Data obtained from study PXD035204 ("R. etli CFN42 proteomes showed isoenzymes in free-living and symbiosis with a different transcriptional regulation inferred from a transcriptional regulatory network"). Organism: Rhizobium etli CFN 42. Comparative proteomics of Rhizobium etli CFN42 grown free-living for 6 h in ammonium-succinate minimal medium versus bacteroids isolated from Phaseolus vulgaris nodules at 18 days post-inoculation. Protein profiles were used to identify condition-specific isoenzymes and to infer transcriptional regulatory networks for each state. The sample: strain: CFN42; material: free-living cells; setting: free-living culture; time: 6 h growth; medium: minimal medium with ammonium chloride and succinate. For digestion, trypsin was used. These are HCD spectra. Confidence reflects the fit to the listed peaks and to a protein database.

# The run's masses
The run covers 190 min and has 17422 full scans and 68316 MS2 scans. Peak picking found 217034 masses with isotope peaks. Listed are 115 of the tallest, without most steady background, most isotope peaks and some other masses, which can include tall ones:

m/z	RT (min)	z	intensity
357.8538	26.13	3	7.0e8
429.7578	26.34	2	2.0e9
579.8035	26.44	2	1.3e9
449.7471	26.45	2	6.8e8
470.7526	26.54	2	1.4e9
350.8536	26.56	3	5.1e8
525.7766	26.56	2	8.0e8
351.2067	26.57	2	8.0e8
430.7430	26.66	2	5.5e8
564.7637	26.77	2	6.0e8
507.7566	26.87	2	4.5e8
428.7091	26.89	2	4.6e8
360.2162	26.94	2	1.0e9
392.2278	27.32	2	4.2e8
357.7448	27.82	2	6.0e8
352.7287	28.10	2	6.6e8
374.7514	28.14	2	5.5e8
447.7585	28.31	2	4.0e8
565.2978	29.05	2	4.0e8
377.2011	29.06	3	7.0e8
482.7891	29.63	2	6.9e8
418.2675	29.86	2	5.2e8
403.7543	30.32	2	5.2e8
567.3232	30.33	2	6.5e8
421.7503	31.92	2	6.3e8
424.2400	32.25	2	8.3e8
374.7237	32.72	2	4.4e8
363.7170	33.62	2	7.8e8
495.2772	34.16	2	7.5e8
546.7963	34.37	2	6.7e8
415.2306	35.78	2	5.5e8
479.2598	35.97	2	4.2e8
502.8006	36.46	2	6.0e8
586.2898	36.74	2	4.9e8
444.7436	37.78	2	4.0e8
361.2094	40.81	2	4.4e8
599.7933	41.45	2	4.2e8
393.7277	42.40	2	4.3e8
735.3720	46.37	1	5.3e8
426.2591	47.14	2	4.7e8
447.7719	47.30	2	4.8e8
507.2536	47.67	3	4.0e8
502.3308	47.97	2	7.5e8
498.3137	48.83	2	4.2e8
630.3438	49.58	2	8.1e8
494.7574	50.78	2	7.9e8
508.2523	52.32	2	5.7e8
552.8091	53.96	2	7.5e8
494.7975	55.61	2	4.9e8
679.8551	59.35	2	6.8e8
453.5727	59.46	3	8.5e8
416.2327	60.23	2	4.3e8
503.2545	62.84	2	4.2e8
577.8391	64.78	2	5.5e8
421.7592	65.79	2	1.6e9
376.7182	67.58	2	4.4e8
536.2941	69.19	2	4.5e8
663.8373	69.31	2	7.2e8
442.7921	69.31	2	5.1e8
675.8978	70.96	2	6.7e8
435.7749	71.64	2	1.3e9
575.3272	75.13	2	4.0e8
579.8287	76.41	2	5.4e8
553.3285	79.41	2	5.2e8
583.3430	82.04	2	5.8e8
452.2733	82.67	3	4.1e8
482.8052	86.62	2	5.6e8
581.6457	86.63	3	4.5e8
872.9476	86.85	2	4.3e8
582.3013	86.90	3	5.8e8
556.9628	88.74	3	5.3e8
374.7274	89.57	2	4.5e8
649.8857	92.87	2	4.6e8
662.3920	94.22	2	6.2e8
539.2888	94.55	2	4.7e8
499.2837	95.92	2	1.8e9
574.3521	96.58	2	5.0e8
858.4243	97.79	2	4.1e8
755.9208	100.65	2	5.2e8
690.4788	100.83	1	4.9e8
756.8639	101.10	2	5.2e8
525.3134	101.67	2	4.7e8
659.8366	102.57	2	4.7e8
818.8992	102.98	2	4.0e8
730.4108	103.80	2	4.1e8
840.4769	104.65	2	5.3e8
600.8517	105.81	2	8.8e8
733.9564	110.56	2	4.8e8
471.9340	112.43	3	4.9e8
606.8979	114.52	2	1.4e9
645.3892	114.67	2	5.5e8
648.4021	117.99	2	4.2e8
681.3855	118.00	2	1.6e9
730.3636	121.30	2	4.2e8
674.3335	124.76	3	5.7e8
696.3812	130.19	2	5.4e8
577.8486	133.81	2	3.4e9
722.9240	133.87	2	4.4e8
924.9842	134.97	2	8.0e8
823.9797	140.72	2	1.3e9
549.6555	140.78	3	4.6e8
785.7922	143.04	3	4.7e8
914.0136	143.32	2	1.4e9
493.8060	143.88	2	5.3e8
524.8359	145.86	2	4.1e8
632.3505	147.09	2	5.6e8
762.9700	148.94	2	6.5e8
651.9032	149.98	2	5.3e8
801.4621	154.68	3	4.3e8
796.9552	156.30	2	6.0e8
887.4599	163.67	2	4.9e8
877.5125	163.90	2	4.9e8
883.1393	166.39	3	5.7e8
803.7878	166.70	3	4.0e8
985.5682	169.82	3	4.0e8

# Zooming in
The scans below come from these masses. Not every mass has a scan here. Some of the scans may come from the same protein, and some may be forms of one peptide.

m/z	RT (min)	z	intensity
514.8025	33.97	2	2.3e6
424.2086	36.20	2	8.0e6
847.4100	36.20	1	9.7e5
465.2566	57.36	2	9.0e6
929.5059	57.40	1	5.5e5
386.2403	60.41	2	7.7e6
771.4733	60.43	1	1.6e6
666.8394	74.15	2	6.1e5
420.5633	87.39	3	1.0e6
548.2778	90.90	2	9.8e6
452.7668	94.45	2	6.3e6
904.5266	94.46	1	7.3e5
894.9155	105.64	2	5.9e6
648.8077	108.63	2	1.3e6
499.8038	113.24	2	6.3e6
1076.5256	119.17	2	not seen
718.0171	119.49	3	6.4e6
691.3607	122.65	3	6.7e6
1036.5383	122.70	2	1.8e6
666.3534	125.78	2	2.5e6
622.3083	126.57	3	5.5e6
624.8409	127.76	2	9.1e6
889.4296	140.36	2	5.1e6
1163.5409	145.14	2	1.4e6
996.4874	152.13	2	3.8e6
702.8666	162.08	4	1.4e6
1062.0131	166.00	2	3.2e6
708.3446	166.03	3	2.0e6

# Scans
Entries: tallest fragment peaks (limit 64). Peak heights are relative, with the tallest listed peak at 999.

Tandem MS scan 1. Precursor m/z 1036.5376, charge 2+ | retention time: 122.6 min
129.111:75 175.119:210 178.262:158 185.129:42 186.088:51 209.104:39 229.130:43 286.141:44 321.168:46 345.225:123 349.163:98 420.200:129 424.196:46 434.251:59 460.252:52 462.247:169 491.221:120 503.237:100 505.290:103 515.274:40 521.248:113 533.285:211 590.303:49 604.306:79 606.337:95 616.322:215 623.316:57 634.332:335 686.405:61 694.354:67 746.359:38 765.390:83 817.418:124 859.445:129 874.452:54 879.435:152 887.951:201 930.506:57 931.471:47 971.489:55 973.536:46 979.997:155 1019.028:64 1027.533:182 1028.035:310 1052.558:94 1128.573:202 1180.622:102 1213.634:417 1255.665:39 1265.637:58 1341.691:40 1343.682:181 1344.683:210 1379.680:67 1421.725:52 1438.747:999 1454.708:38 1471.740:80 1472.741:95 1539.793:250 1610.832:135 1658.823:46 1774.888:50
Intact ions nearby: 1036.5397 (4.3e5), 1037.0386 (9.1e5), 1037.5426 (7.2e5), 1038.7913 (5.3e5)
Top hit: LPGGHATPQPWINVISNDR
Posterior probability: 99%
Also possible: none in contention
Source protein: Beta-1,2-glucan production associated transmembrane protein (ndvB, Q2K345)
Peaks accounted for: y1 175.119; int HA 209.104; int PGGH 349.163; int PGGHA 420.200; a5 434.251; b5 462.247; y4 491.221; a6 505.290; b6-18 515.274; int PGGHAT 521.248; b6 533.285; y5 604.306; a7 606.337; b7-18 616.322; b7 634.332; y7 817.418; b9 859.445; y15^2 874.452; y8 930.506; y17^2 931.471; y18-17^2 971.489; y18^2 979.997; precursor-18^2 1027.533; precursor-17^2 1028.035; y10 1213.634; b12 1255.665; y11 1341.691; y12-17 1421.725; y12 1438.747; y13 1539.793; y14 1610.832
Probable co-eluting peptide: AIIPANINHPESEPMIIGR, 2+, precursor 1036.55. Ions: b2 185.129; y3 345.225; y6 686.405; y10 1128.573; y11 1265.637; y12 1379.680; y16 1774.888

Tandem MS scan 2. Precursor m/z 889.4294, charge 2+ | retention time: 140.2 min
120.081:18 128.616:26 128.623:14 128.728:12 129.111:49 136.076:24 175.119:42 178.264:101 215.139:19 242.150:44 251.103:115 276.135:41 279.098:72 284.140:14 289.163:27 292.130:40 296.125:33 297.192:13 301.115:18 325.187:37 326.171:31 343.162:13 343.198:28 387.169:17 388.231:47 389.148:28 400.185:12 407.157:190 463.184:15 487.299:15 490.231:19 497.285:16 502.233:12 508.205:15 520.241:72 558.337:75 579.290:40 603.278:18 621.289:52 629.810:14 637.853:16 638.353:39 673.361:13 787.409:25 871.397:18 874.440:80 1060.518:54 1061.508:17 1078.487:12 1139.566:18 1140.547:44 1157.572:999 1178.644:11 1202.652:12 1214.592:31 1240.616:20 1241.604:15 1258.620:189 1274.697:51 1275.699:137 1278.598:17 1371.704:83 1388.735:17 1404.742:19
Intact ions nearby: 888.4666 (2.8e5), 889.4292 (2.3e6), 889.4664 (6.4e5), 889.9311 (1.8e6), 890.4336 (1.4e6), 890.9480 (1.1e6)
Top hit: DYQLTPWSNDAVVNR
Posterior probability: 99%
Also possible: none in contention
Source protein: Beta-1,2-glucan production associated transmembrane protein (ndvB, Q2K345)
Peaks accounted for: imm(Y) 136.076; y1 175.119; int LT 215.139; int QL 242.150; a2 251.103; b2 279.098; int PW 284.140; y2 289.163; int YQ 292.130; int NDA 301.115; int QLT-18 325.187; int QLT 343.198; y3 388.231; b3-18 389.148; int NDAV 400.185; b3 407.157; y4 487.299; b4-18 502.233; b4 520.241; y5 558.337; y10^2 579.290; b5-18 603.278; b5 621.289; y11^2 629.810; y6 673.361; y7 787.409; y8 874.440; y9 1060.518; y10-18 1139.566; y10-17 1140.547; y10 1157.572; y11-18 1240.616; y11-17 1241.604; y11 1258.620; y12 1371.704

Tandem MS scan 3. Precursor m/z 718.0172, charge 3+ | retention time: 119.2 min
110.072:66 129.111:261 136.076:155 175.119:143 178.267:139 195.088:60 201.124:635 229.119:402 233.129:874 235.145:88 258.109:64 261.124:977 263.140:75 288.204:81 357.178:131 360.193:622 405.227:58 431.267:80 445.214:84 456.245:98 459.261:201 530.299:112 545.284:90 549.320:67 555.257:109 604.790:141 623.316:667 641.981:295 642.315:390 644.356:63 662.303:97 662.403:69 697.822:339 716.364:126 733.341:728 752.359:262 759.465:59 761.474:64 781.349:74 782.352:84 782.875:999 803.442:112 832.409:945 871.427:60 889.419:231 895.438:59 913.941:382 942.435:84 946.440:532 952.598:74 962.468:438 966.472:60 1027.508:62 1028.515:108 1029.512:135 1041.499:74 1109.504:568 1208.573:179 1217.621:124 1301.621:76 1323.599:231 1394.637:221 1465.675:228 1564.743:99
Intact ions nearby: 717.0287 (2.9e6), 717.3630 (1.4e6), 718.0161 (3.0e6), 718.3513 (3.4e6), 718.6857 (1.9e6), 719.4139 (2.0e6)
Top hit: VEPYVVAADVYGHEPYTSR
Posterior probability: 99%
Also possible: none in contention
Source protein: Beta-1,2-glucan production associated transmembrane protein (ndvB, Q2K345)
Peaks accounted for: imm(H) 110.072; imm(Y) 136.076; y1 175.119; int GH 195.088; a2 201.124; b2 229.119; int PY-28 233.129; int YV-28 235.145; int AAD 258.109; int PY 261.124; int YV 263.140; int VAAD 357.178; int PYV 360.193; y7^2 445.214; int PYVV 459.261; int PYVVA 530.299; y9^2 555.257; y10^2 604.790; y5 623.316; y17^3 641.981; y17^3+i 642.315; y11^2 662.303; y12^2 697.822; y13^2 733.341; y6 752.359; y14^2 782.875; y15^2 832.409; y7 889.419; y16^2 913.941; y8 946.440; y17^2 962.468; y9 1109.504; y10 1208.573; y11 1323.599; y12 1394.637; y13 1465.675; y14 1564.743

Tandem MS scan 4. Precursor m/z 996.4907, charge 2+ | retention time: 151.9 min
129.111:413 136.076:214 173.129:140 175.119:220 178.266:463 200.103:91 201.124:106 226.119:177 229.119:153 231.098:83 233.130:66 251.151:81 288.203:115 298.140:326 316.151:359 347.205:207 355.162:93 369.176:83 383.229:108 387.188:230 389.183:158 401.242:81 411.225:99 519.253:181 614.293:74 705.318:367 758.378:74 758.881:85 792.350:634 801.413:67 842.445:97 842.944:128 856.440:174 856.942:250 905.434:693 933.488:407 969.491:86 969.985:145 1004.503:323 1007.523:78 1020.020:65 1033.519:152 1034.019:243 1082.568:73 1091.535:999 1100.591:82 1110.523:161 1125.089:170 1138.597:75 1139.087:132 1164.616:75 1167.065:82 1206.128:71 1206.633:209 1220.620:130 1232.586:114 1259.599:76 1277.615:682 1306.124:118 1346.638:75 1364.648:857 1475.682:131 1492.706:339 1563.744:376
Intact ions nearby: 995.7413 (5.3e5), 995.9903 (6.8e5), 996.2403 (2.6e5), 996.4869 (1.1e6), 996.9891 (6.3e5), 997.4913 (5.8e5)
Top hit: IDSIAQSWSVLSGEGDATR
Posterior probability: 99%
Also possible: none in contention
Source protein: Beta-1,2-glucan production associated transmembrane protein (ndvB, Q2K345)
Peaks accounted for: y1 175.119; int AQ 200.103; a2 201.124; b2 229.119; b3-18 298.140; b3 316.151; y3 347.205; int DSIA 387.188; b4-18 411.225; y5 519.253; y7 705.318; y8 792.350; y9 905.434; y10 1004.503; y11 1091.535; y12-18 1259.599; y12 1277.615; y13-18 1346.638; y13 1364.648; y14-17 1475.682; y14 1492.706; y15 1563.744

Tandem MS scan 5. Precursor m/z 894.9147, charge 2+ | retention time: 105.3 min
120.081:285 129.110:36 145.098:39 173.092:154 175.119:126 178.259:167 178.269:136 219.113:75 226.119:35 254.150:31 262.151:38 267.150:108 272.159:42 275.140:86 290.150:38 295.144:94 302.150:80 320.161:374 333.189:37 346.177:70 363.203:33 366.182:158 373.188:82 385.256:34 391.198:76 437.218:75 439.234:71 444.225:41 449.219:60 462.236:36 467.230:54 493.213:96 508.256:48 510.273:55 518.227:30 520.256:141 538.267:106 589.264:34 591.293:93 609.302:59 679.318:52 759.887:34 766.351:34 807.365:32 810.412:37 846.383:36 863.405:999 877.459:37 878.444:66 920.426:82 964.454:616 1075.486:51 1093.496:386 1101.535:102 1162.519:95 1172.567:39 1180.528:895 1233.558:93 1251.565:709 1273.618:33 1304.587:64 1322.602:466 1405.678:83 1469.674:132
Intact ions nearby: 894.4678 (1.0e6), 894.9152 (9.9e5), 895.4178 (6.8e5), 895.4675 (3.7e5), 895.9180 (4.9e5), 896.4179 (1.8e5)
Top hit: TAFFAASETPSSVC[Carbamidomethyl]ASR
Posterior probability: 99%
Also possible: none in contention
Source protein: Beta-1,2-glucan production associated transmembrane protein (ndvB, Q2K345)
Peaks accounted for: imm(F) 120.081; a2 145.098; b2 173.092; y1 175.119; int AF 219.113; y2 262.151; int FF-28 267.150; int FAA 290.150; int FF 295.144; b3-18 302.150; b3 320.161; y3 333.189; int AFF 366.182; int AFFA 437.218; a4 439.234; b4-18 449.219; b4 467.230; a5 510.273; b5-18 520.256; b5 538.267; b6-18 591.293; b6 609.302; y6 679.318; y7 766.351; b8-18 807.365; y8-17 846.383; y8 863.405; y9 964.454; y10-18 1075.486; y10 1093.496; y11-18 1162.519; y11 1180.528; y12-18 1233.558; y12 1251.565; y13-18 1304.587; y13 1322.602; y14 1469.674

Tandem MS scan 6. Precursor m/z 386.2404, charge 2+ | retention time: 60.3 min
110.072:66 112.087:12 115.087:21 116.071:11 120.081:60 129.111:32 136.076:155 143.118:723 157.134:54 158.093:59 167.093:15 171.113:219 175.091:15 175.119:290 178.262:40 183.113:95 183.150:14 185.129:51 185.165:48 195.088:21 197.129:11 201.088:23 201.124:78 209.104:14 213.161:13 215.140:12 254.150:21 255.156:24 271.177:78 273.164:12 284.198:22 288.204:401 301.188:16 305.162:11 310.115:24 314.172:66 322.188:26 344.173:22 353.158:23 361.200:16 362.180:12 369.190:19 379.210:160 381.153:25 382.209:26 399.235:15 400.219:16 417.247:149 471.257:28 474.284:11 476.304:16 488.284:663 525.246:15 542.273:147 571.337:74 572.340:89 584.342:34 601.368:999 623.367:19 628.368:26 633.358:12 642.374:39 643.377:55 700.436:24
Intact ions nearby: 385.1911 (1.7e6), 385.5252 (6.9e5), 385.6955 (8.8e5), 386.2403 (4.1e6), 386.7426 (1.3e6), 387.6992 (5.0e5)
Top hit: AVIAEIR
Posterior probability: 99%
Also possible: none in contention
Source protein: Beta-1,2-glucan production associated transmembrane protein (ndvB, Q2K345)
Peaks accounted for: imm(R-17) 112.087; a2 143.118; int IA-28 157.134; y1-17 158.093; b2 171.113; y1 175.119; int IA 185.129; int VI-28 185.165; int AE 201.088; int VI 213.161; y2-17 271.177; b3 284.198; y2 288.204; y5^2 301.188; int IAE 314.172; y3-18 399.235; y3-17 400.219; y3 417.247; y4-17 471.257; y4 488.284; y5-17 584.342; y5 601.368; y6 700.436

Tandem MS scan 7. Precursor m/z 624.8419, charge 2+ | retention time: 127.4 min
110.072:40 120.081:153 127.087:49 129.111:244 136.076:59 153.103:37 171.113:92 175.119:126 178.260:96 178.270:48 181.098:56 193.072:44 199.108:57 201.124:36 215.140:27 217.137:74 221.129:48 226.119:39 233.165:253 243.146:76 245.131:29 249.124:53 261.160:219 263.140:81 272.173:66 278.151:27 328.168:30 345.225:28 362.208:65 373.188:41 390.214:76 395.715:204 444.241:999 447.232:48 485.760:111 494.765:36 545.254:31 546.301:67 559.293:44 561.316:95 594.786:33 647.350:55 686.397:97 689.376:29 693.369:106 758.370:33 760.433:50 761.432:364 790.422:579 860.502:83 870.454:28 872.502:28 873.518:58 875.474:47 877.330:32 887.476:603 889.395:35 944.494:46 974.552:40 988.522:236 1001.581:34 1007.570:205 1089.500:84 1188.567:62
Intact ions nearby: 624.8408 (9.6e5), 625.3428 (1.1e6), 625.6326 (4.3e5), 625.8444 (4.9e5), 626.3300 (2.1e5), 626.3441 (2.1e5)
Top hit: LFTPPFVNSAR
Posterior probability: 99%
Also possible: none in contention
Source protein: Beta-1,2-glucan production associated transmembrane protein (ndvB, Q2K345)
Peaks accounted for: imm(F) 120.081; int TP-28 171.113; y1 175.119; int TP-18 181.098; int TP 199.108; int FT-28 221.129; a2 233.165; int PF 245.131; int FT 249.124; b2 261.160; b3 362.208; y7^2 395.715; y8^2 444.241; y4 447.232; y9-18^2 485.760; y9^2 494.765; y5 546.301; y10-18^2 559.293; y6 693.369; y7 790.422; y8-17 870.454; y8 887.476; y9 988.522

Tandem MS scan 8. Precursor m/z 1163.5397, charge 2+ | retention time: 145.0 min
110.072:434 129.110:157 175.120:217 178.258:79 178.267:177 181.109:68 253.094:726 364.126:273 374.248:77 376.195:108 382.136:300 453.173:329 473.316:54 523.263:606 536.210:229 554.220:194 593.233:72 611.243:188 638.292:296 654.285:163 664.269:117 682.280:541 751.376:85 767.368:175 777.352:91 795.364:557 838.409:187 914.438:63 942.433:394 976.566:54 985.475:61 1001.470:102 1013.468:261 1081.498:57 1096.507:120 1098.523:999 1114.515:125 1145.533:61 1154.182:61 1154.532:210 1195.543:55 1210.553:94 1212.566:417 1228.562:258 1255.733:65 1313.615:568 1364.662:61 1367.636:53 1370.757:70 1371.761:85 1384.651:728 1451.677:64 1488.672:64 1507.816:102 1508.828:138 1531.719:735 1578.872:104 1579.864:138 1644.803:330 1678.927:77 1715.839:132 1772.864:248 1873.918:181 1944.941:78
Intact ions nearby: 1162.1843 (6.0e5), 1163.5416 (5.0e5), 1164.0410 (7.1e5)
Top hit: HDEATGALFATNPYSIDFSNR
Posterior probability: 99%
Also possible: none in contention
Source protein: Beta-1,2-glucan production associated transmembrane protein (ndvB, Q2K345)
Peaks accounted for: imm(H) 110.072; y1 175.120; b2 253.094; b3-18 364.126; y3 376.195; b3 382.136; b4 453.173; y4 523.263; b5-18 536.210; b5 554.220; b6-18 593.233; b6 611.243; y5 638.292; a7 654.285; b7-18 664.269; b7 682.280; y6 751.376; a8 767.368; b8-18 777.352; b8 795.364; y7 838.409; a9 914.438; b9 942.433; a10 985.475; y8 1001.470; b10 1013.468; y9-17 1081.498; b11-18 1096.507; y9 1098.523; b11 1114.515; precursor-18^2 1154.532; y10-17 1195.543; b12-18 1210.553; y10 1212.566; b12 1228.562; y11 1313.615; y12-17 1367.636; y12 1384.651; b14 1488.672; y13 1531.719; y14 1644.803; y15 1715.839; y16 1772.864; y17 1873.918; y18 1944.941

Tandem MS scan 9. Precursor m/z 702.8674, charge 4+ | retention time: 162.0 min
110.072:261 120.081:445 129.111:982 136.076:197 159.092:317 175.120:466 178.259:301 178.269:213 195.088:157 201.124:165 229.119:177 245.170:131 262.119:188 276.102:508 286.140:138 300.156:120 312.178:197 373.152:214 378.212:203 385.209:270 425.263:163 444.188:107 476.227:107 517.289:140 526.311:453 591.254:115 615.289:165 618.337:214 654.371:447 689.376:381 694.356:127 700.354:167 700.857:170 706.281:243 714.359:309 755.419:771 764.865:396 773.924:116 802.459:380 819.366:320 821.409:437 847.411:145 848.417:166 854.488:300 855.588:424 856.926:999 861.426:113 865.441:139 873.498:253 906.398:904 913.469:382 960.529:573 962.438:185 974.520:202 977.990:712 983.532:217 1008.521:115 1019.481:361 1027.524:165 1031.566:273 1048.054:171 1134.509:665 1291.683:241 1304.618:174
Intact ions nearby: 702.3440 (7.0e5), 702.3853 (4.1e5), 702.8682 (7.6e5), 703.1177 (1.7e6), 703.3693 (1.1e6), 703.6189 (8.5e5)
Top hit: HGLGYSVFSSVQHEIALEVTQTIHR
Posterior probability: 99%
Also possible: none in contention
Source protein: Beta-1,2-glucan production associated transmembrane protein (ndvB, Q2K345)
Peaks accounted for: imm(H) 110.072; imm(F) 120.081; imm(Y) 136.076; y1 175.120; b2 195.088; int VT 201.124; int EV 229.119; y2 312.178; y6^2 378.212; y3 425.263; y4 526.311; b6 615.289; y5 654.371; b7 714.359; y6 755.419; b14^2 764.865; y13^2 773.924; b15^2 821.409; b16-17^2 848.417; y7 854.488; b16^2 856.926; b8 861.426; b17^2 913.469; y17^2 974.520; b18^2 977.990; y8 983.532; b19^2 1027.524; y18^2 1048.054

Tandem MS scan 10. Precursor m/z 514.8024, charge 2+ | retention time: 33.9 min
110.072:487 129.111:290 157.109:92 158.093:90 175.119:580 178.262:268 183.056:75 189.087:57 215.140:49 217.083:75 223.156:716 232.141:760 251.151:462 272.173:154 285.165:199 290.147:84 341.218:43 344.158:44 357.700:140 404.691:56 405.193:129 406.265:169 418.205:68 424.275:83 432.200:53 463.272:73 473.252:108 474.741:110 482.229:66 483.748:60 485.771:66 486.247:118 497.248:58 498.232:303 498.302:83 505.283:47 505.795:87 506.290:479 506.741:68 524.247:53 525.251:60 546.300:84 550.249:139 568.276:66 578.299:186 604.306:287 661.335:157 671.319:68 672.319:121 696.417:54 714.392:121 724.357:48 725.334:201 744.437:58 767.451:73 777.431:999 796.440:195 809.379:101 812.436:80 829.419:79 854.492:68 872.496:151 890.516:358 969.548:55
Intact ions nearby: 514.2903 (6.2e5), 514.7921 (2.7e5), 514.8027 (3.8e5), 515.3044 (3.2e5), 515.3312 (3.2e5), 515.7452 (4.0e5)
Top hit: RQILNAASR
Posterior probability: 98%
Also possible: none in contention
Source protein: Beta-1,2-glucan production associated transmembrane protein (ndvB, Q2K345)
Peaks accounted for: y1-18 157.109; y1-17 158.093; y1 175.119; b2 285.165; precursor-18^2 505.795; precursor-17^2 506.290; b6 696.417; y7 744.437; b7 767.451; b8 854.492; y8 872.496

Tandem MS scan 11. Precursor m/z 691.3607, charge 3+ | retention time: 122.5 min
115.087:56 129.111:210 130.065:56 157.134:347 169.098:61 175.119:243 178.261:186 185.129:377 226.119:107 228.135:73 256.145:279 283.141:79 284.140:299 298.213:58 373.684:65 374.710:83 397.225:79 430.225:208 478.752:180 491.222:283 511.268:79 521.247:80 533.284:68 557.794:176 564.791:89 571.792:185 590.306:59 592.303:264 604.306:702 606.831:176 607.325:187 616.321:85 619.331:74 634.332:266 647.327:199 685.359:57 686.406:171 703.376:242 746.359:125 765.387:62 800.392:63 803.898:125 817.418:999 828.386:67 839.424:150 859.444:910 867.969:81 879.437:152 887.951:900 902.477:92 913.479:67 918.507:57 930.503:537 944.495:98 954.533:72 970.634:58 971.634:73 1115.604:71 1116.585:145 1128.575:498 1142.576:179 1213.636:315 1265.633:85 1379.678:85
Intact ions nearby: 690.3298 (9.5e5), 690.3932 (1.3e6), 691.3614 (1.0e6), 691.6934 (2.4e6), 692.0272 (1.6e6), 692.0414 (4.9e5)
The same neutral mass as scan 1, in a different charge state and at about the same time. The peaks in common include scan 1's b7, b9, y1, y4, y5, y7, y8 and y10.
Top hit: LPGGHATPQPWINVISNDR
Posterior probability: 99%
Also possible: none in contention
Source protein: Beta-1,2-glucan production associated transmembrane protein (ndvB, Q2K345)
Peaks accounted for: y1 175.119; int PQ 226.119; int IN 228.135; int PW-28 256.145; int PW 284.140; int PWI 397.225; b9^2 430.225; b10^2 478.752; y4 491.222; int PWIN 511.268; int PGGHAT 521.247; b6 533.284; b11^2 571.792; y5 604.306; y10^2 607.325; b7-18 616.321; b12-18^2 619.331; b7 634.332; b13^2 685.359; y6 703.376; y7-17 800.392; y7 817.418; b9 859.444; y8-17 913.479; y8 930.503; y9 1116.585; b11 1142.576; y10 1213.636
Probable co-eluting peptide: AIIPANINHPESEPMIIGR, 3+, precursor 691.37. Ions: b2 185.129; b3 298.213; y6 686.406; y8 902.477; y10 1128.575; y11 1265.633; y12 1379.678

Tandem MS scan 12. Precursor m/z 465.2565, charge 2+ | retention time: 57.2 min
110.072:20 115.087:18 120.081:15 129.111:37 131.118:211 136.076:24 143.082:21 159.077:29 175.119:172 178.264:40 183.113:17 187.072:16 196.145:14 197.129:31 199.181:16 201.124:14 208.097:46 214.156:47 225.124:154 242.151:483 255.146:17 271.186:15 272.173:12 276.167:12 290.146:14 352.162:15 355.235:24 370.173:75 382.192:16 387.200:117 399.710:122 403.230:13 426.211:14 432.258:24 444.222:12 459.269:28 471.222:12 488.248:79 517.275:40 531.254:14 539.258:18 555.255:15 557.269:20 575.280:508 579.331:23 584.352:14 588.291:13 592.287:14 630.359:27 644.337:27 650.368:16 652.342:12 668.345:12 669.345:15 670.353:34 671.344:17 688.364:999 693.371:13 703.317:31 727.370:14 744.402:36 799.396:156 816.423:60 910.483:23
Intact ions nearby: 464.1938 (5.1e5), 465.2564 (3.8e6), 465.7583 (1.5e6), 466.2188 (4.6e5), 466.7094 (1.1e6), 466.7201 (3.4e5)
Top hit: LQISTPDR
Posterior probability: 99%
Also possible: none in contention
Source protein: Beta-1,2-glucan production associated transmembrane protein (ndvB, Q2K345)
Peaks accounted for: y1 175.119; int IS-18 183.113; int IS 201.124; a2 214.156; b2-17 225.124; b2 242.151; y2 290.146; b3 355.235; y3-17 370.173; y3 387.200; y7-18^2 399.710; y4-17 471.222; y4 488.248; y5-18 557.269; y5 575.280; y6-18 670.353; y6-17 671.344; y6 688.364; y7-17 799.396; y7 816.423

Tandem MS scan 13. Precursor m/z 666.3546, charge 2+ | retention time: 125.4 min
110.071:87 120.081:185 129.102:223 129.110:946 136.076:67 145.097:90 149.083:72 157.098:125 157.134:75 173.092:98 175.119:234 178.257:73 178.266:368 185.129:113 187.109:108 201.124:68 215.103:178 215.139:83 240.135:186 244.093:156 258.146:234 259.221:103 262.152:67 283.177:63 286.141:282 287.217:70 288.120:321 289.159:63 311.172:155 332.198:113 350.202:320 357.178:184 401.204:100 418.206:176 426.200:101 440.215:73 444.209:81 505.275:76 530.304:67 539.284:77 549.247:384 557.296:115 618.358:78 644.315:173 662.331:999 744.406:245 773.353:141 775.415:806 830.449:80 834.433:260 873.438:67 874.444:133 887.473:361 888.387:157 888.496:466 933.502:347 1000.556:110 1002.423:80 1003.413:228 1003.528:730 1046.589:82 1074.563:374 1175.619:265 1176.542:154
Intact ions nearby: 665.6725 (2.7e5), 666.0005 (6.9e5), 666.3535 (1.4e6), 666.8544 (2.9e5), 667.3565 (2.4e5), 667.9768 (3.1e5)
Top hit: GVTADLIIMNER
Posterior probability: 99%
Also possible: none in contention
Source protein: Beta-1,2-glucan production associated transmembrane protein (ndvB, Q2K345)
Peaks accounted for: a2 129.102; int TA-28 145.097; b2 157.098; int TA 173.092; y1 175.119; int VT 201.124; b3-18 240.135; int NE 244.093; b3 258.146; int TAD 288.120; b4-18 311.172; int TADL 401.204; y3 418.206; b5-18 426.200; b5 444.209; b6-18 539.284; y4 549.247; b6 557.296; y5-18 644.315; y5 662.331; y6 775.415; y7 888.496; y8 1003.528; y9 1074.563; y10 1175.619

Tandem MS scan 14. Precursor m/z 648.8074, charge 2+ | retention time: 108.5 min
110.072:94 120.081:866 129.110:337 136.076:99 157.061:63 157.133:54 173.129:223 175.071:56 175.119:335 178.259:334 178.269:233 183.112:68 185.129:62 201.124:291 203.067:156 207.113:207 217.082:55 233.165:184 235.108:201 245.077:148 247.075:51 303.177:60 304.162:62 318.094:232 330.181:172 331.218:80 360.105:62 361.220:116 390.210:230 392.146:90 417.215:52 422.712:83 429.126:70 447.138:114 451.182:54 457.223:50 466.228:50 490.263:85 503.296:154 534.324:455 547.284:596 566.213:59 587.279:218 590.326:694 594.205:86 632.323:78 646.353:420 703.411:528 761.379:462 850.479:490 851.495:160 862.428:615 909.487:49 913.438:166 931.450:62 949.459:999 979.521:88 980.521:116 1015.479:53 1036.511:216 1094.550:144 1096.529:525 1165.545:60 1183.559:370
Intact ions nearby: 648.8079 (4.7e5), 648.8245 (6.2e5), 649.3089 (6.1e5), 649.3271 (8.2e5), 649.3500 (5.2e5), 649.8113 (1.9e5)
Top hit: SDDEFLSLSQR
Posterior probability: 99%
Also possible: none in contention
Source protein: N-acetylmuramoyl-L-alanine amidase (amiC, Q2K9P1)
Peaks accounted for: imm(F) 120.081; a2 175.071; y1 175.119; b2 203.067; y2 303.177; b3 318.094; int DDE 360.105; y3 390.210; int DEF 392.146; b4-18 429.126; b4 447.138; y8^2 490.263; y4 503.296; a5 566.213; y5 590.326; b5 594.205; y6 703.411; y7 850.479; y8 979.521; y9 1094.550

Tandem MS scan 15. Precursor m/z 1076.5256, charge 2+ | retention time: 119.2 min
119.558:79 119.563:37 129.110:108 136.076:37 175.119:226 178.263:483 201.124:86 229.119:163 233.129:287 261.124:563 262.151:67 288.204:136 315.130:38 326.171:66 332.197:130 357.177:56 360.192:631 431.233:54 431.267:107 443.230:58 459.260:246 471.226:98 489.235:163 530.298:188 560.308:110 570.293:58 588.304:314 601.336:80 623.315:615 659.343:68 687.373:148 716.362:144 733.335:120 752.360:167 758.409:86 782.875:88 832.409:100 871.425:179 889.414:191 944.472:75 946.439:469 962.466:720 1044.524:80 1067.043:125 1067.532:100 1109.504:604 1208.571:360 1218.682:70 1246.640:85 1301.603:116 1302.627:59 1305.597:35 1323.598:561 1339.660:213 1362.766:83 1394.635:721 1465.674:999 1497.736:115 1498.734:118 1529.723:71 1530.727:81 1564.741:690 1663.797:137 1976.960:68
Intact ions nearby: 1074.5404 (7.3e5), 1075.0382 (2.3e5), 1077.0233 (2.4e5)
The same neutral mass as scan 3, in a different charge state and at about the same time. Shared peaks include that scan's y11, y12, y13, y13^2, y14, y14^2, y15^2 and y17^2.
Top hit: VEPYVVAADVYGHEPYTSR
Posterior probability: 99%
Also possible: none in contention
Source protein: Beta-1,2-glucan production associated transmembrane protein (ndvB, Q2K345)
Peaks accounted for: imm(Y) 136.076; y1 175.119; a2 201.124; b2 229.119; int PY-28 233.129; int PY 261.124; y2 262.151; b3 326.171; int VAAD 357.177; int PYV 360.192; int PYVV 459.260; b4-18 471.226; b4 489.235; int PYVVA 530.298; a5 560.308; b5-18 570.293; b5 588.304; int PYVVAA 601.336; y5 623.315; b6 687.373; y13^2 733.335; y6 752.360; b7 758.409; y14^2 782.875; y15^2 832.409; y7 889.414; b9 944.472; y8 946.439; y17^2 962.466; y9 1109.504; y10 1208.571; y11-18 1305.597; y11 1323.598; y12 1394.635; y13 1465.674; b14 1529.723; b14+i 1530.727; y14 1564.741; y15 1663.797

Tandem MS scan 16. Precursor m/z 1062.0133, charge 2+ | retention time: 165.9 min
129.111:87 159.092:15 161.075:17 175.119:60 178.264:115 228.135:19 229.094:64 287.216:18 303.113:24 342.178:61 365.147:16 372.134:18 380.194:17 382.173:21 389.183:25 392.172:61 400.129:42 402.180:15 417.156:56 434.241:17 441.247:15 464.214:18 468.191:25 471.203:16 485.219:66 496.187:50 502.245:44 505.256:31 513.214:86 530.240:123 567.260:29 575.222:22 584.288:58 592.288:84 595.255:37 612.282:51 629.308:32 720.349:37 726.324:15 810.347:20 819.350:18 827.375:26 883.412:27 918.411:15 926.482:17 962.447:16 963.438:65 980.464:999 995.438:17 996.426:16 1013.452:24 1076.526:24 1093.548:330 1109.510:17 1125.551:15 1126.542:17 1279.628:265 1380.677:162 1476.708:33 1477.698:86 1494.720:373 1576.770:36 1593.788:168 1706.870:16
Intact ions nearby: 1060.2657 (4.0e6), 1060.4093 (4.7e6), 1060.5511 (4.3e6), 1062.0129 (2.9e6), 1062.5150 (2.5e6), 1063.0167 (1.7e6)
Top hit: GMNNLVNTWLPYQSLGC[Carbamidomethyl]R
Posterior probability: 99%
Also possible: none in contention
Source protein: Beta-1,2-glucan production associated transmembrane protein (ndvB, Q2K345)
Peaks accounted for: imm(W) 159.092; a2 161.075; y1 175.119; int NL 228.135; int NN 229.094; b3 303.113; int NNL 342.178; int PYQ 389.183; y3 392.172; b4-17 400.129; int NTW 402.180; b4 417.156; int NNLV 441.247; a5 502.245; y4 505.256; b5-17 513.214; b5 530.240; y5 592.288; b6-17 612.282; b6 629.308; y6 720.349; b7-17 726.324; b8-17 827.375; y7 883.412; y8-18 962.447; y8-17 963.438; y8 980.464; b9-17 1013.452; y9-17 1076.526; y9 1093.548; b10-18 1125.551; b10-17 1126.542; y10 1279.628; y11 1380.677; y12-18 1476.708; y12-17 1477.698; y12 1494.720; y13-17 1576.770; y13 1593.788; y14 1706.870

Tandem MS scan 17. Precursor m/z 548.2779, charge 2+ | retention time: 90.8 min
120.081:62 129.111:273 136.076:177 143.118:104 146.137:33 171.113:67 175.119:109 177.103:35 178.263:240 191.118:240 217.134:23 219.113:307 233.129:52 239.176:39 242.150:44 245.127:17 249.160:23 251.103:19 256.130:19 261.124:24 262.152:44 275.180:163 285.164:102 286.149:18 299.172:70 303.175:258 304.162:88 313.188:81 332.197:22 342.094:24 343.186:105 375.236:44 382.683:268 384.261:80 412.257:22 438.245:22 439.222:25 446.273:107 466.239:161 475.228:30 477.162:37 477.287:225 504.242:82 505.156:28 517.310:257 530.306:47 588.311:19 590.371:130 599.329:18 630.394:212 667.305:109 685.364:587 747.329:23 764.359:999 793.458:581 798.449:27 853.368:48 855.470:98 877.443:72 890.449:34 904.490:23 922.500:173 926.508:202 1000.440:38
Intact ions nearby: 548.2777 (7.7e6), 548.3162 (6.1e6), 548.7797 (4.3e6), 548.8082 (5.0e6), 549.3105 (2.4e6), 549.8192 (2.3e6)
Top hit: AFIPYAEER
Posterior probability: 99%
Also possible: none in contention
Source protein: Beta-1,2-glucan production associated transmembrane protein (ndvB, Q2K345)
Peaks accounted for: imm(F) 120.081; imm(Y) 136.076; y1 175.119; a2 191.118; b2 219.113; y2-18 286.149; y2 304.162; b3 332.197; y6^2 382.683; y7^2 439.222; y4 504.242; y5 667.305; y6-17 747.329; y6 764.359; y7 877.443

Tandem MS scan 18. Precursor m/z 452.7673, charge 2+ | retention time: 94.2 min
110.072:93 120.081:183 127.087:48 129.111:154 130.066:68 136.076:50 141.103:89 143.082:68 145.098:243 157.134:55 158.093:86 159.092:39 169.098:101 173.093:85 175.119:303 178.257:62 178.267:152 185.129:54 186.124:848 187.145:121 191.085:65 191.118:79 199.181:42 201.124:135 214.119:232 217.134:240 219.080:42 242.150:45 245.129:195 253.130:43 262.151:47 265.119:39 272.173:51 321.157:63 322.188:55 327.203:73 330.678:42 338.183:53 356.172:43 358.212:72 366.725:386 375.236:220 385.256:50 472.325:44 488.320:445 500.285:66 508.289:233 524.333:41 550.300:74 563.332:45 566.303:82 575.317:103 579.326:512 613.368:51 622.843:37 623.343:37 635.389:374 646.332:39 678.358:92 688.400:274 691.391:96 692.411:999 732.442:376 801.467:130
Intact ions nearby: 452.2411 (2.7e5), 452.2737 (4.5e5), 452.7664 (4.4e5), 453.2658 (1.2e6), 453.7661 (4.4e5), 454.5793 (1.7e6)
Top hit: TAPFILSR
Posterior probability: 99%
Also possible: none in contention
Source protein: Beta-1,2-glucan production associated transmembrane protein (ndvB, Q2K345)
Peaks accounted for: imm(F) 120.081; a2 145.098; y1-17 158.093; b2 173.093; y1 175.119; a3 242.150; y2 262.151; y3-17 358.212; y6^2 366.725; y3 375.236; y4 488.320; y5 635.389; y6 732.442
Probable co-eluting peptide: NVLAGLYR, 2+, precursor 453.26. Ions: b2 214.119; b3 327.203; y2 338.183; y4 508.289; y5 579.326; y6 692.411

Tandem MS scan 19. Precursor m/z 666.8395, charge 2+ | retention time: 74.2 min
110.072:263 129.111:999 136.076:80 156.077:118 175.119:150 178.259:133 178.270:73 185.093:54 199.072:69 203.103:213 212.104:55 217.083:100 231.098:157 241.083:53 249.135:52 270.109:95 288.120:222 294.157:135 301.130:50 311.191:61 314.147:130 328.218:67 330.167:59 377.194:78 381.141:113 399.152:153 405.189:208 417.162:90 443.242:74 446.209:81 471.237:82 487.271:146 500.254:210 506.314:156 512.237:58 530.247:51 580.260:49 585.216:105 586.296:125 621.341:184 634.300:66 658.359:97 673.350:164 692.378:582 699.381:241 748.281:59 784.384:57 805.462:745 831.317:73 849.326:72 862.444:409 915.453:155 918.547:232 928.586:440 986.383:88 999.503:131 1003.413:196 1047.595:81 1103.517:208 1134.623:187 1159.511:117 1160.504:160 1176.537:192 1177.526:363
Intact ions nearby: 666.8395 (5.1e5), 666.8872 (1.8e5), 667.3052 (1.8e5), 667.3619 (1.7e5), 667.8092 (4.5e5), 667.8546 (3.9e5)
Top hit: FSVHYIANPER
Posterior probability: 99%
Also possible: none in contention
Source protein: N-acetylmuramoyl-L-alanine amidase (amiC, Q2K9P1)
Peaks accounted for: imm(H) 110.072; imm(Y) 136.076; y1 175.119; a4 443.242; b4 471.237; y8^2 500.254; y5 586.296; b5 634.300; y6 699.381; y7 862.444; y8 999.503

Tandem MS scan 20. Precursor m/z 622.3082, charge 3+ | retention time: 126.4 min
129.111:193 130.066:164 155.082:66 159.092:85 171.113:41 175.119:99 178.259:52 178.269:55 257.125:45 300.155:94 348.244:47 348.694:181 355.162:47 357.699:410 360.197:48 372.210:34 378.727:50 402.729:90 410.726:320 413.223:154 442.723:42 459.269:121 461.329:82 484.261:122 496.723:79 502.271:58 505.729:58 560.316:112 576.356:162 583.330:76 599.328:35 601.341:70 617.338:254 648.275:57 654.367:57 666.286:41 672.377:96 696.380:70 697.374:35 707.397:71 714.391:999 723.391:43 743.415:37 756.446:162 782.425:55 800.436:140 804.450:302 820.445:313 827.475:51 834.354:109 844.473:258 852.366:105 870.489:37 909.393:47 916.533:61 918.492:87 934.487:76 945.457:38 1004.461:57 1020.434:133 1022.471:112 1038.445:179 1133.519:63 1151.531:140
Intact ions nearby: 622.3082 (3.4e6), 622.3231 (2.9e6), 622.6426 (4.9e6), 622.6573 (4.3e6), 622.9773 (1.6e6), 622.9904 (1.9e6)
Top hit: EGDVQHWWLPGTGAGVR
Posterior probability: 99%
Also possible: none in contention
Source protein: Beta-1,2-glucan production associated transmembrane protein (ndvB, Q2K345)
Peaks accounted for: int PG 155.082; imm(W) 159.092; y1 175.119; y8-18^2 348.694; y8^2 357.699; y5 459.269; y6 560.316; y7-18 599.328; y7 617.338; b6-18 648.275; b6 666.286; y8-18 696.380; y8 714.391; y9 827.475; b7-18 834.354; b7 852.366; b8-18 1020.434; b8 1038.445; b9-18 1133.519; b9 1151.531

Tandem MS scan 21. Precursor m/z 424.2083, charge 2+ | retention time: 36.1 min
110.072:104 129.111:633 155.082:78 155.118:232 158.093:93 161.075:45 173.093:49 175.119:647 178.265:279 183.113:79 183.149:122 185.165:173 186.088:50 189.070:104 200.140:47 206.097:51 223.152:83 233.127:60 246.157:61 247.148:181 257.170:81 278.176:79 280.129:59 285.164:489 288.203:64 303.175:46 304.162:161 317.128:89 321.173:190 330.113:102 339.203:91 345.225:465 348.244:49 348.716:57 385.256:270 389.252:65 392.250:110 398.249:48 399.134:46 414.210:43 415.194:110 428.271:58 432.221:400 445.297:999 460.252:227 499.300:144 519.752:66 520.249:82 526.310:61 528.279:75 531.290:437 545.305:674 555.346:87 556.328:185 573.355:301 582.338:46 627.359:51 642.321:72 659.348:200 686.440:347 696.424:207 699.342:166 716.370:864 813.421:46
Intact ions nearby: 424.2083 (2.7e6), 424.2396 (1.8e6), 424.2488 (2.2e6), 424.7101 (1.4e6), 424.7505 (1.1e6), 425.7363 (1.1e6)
Top hit: MGQADGLR
Posterior probability: 99%
Also possible: none in contention
Source protein: Beta-1,2-glucan production associated transmembrane protein (ndvB, Q2K345)
Peaks accounted for: y1-17 158.093; a2 161.075; y1 175.119; b2 189.070; y2 288.203; b3 317.128; y6-18^2 321.173; y3 345.225; y4 460.252; y5 531.290; y6-17 642.321; y6 659.348; y7-17 699.342; y7 716.370

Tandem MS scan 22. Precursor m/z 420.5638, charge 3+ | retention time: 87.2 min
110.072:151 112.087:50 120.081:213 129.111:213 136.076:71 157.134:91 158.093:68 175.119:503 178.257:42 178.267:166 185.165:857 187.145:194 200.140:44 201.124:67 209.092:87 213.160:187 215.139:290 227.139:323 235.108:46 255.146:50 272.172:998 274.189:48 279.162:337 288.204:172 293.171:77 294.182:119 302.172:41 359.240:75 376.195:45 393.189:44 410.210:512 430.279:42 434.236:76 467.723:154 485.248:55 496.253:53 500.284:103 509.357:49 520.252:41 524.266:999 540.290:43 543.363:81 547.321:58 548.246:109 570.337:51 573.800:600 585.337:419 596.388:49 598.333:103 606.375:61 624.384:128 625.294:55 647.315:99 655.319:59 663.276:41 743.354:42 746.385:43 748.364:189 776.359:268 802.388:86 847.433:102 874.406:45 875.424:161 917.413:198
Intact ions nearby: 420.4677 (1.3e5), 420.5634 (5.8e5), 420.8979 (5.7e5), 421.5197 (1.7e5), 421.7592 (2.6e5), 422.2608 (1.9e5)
Top hit: IVIDFDREPR
Posterior probability: 99%
Also possible: none in contention
Source protein: N-acetylmuramoyl-L-alanine amidase (amiC, Q2K9P1)
Peaks accounted for: imm(R-17) 112.087; imm(F) 120.081; y1-17 158.093; y1 175.119; a2 185.165; b2 213.160; y2-17 255.146; y2 272.172; y4^2 279.162; y6^2 410.210; y7^2 467.723; y8^2 524.266; y4-17 540.290; int FDRE 548.246; y9^2 573.800; y5-17 655.319; y6-17 802.388; y7-17 917.413

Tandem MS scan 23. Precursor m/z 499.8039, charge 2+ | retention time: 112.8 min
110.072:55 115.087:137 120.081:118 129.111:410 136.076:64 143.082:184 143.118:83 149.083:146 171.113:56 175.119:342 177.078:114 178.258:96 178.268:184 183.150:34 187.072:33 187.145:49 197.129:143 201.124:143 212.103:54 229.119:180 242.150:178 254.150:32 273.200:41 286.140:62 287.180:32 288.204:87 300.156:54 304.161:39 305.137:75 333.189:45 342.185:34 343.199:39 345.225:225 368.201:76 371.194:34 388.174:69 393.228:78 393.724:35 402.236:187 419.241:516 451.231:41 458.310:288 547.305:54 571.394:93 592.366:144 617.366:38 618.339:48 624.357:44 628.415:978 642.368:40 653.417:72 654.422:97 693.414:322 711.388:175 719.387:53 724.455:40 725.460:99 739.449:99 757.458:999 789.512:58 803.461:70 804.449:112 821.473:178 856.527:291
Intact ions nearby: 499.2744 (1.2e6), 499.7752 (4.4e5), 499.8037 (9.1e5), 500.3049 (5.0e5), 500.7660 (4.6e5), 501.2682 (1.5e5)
Top hit: AAVEGILGIR
Posterior probability: 99%
Also possible: none in contention
Source protein: Beta-1,2-glucan production associated transmembrane protein (ndvB, Q2K345)
Peaks accounted for: a2 115.087; b2 143.082; int AV-28 143.118; int AV 171.113; y1 175.119; int EG 187.072; int VE-28 201.124; int VE 229.119; b3 242.150; int VEG 286.140; y2 288.204; int AVE 300.156; a4 343.199; y3 345.225; b4 371.194; y4 458.310; y5 571.394; y6 628.415; y7-18 739.449; y7 757.458; y8 856.527

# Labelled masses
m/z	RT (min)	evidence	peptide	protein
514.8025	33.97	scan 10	RQILNAASR	ndvB
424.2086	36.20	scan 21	MGQADGLR	ndvB
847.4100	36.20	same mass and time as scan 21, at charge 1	MGQADGLR	ndvB
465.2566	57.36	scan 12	LQISTPDR	ndvB
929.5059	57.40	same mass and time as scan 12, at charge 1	LQISTPDR	ndvB
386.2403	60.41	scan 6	AVIAEIR	ndvB
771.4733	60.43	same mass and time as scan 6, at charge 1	AVIAEIR	ndvB
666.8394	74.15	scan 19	FSVHYIANPER	amiC
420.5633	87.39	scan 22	IVIDFDREPR	amiC
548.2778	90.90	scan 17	AFIPYAEER	ndvB
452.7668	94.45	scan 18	TAPFILSR	ndvB
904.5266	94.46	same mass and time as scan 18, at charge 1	TAPFILSR	ndvB
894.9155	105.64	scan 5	TAFFAASETPSSVC[Carbamidomethyl]ASR	ndvB
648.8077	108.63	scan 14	SDDEFLSLSQR	amiC
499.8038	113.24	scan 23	AAVEGILGIR	ndvB
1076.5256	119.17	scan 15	VEPYVVAADVYGHEPYTSR	ndvB
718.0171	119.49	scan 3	VEPYVVAADVYGHEPYTSR	ndvB
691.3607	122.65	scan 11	LPGGHATPQPWINVISNDR	ndvB
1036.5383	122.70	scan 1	LPGGHATPQPWINVISNDR	ndvB
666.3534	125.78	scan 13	GVTADLIIMNER	ndvB
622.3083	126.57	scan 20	EGDVQHWWLPGTGAGVR	ndvB
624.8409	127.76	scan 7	LFTPPFVNSAR	ndvB
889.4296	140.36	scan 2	DYQLTPWSNDAVVNR	ndvB
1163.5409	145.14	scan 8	HDEATGALFATNPYSIDFSNR	ndvB
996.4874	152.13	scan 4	IDSIAQSWSVLSGEGDATR	ndvB
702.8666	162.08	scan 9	HGLGYSVFSSVQHEIALEVTQTIHR	ndvB
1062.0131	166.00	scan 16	GMNNLVNTWLPYQSLGC[Carbamidomethyl]R	ndvB
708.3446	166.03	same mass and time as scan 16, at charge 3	GMNNLVNTWLPYQSLGC[Carbamidomethyl]R	ndvB

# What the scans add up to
- Scans 1, 2, 3, 4, 5, 6, 7, 8, 9, 10, 11, 12, 13, 15, 16, 17, 18, 20, 21 and 23: 18 peptides of Beta-1,2-glucan production associated transmembrane protein (ndvB, Q2K345). These scans cover residues 1911-1922, 1944-1951, 2058-2076, 2096-2110, 2144-2168, 2206-2251, 2316-2322, 2344-2369, 2405-2413, 2417-2433, 2548-2556, 2607-2625, 2647-2657, 2720-2738 and 2754-2763 of its 2825 residues.
- Scans 14, 19 and 22: 3 peptides of N-acetylmuramoyl-L-alanine amidase (amiC, Q2K9P1). These scans cover residues 37-57 and 218-228 of its 394 residues.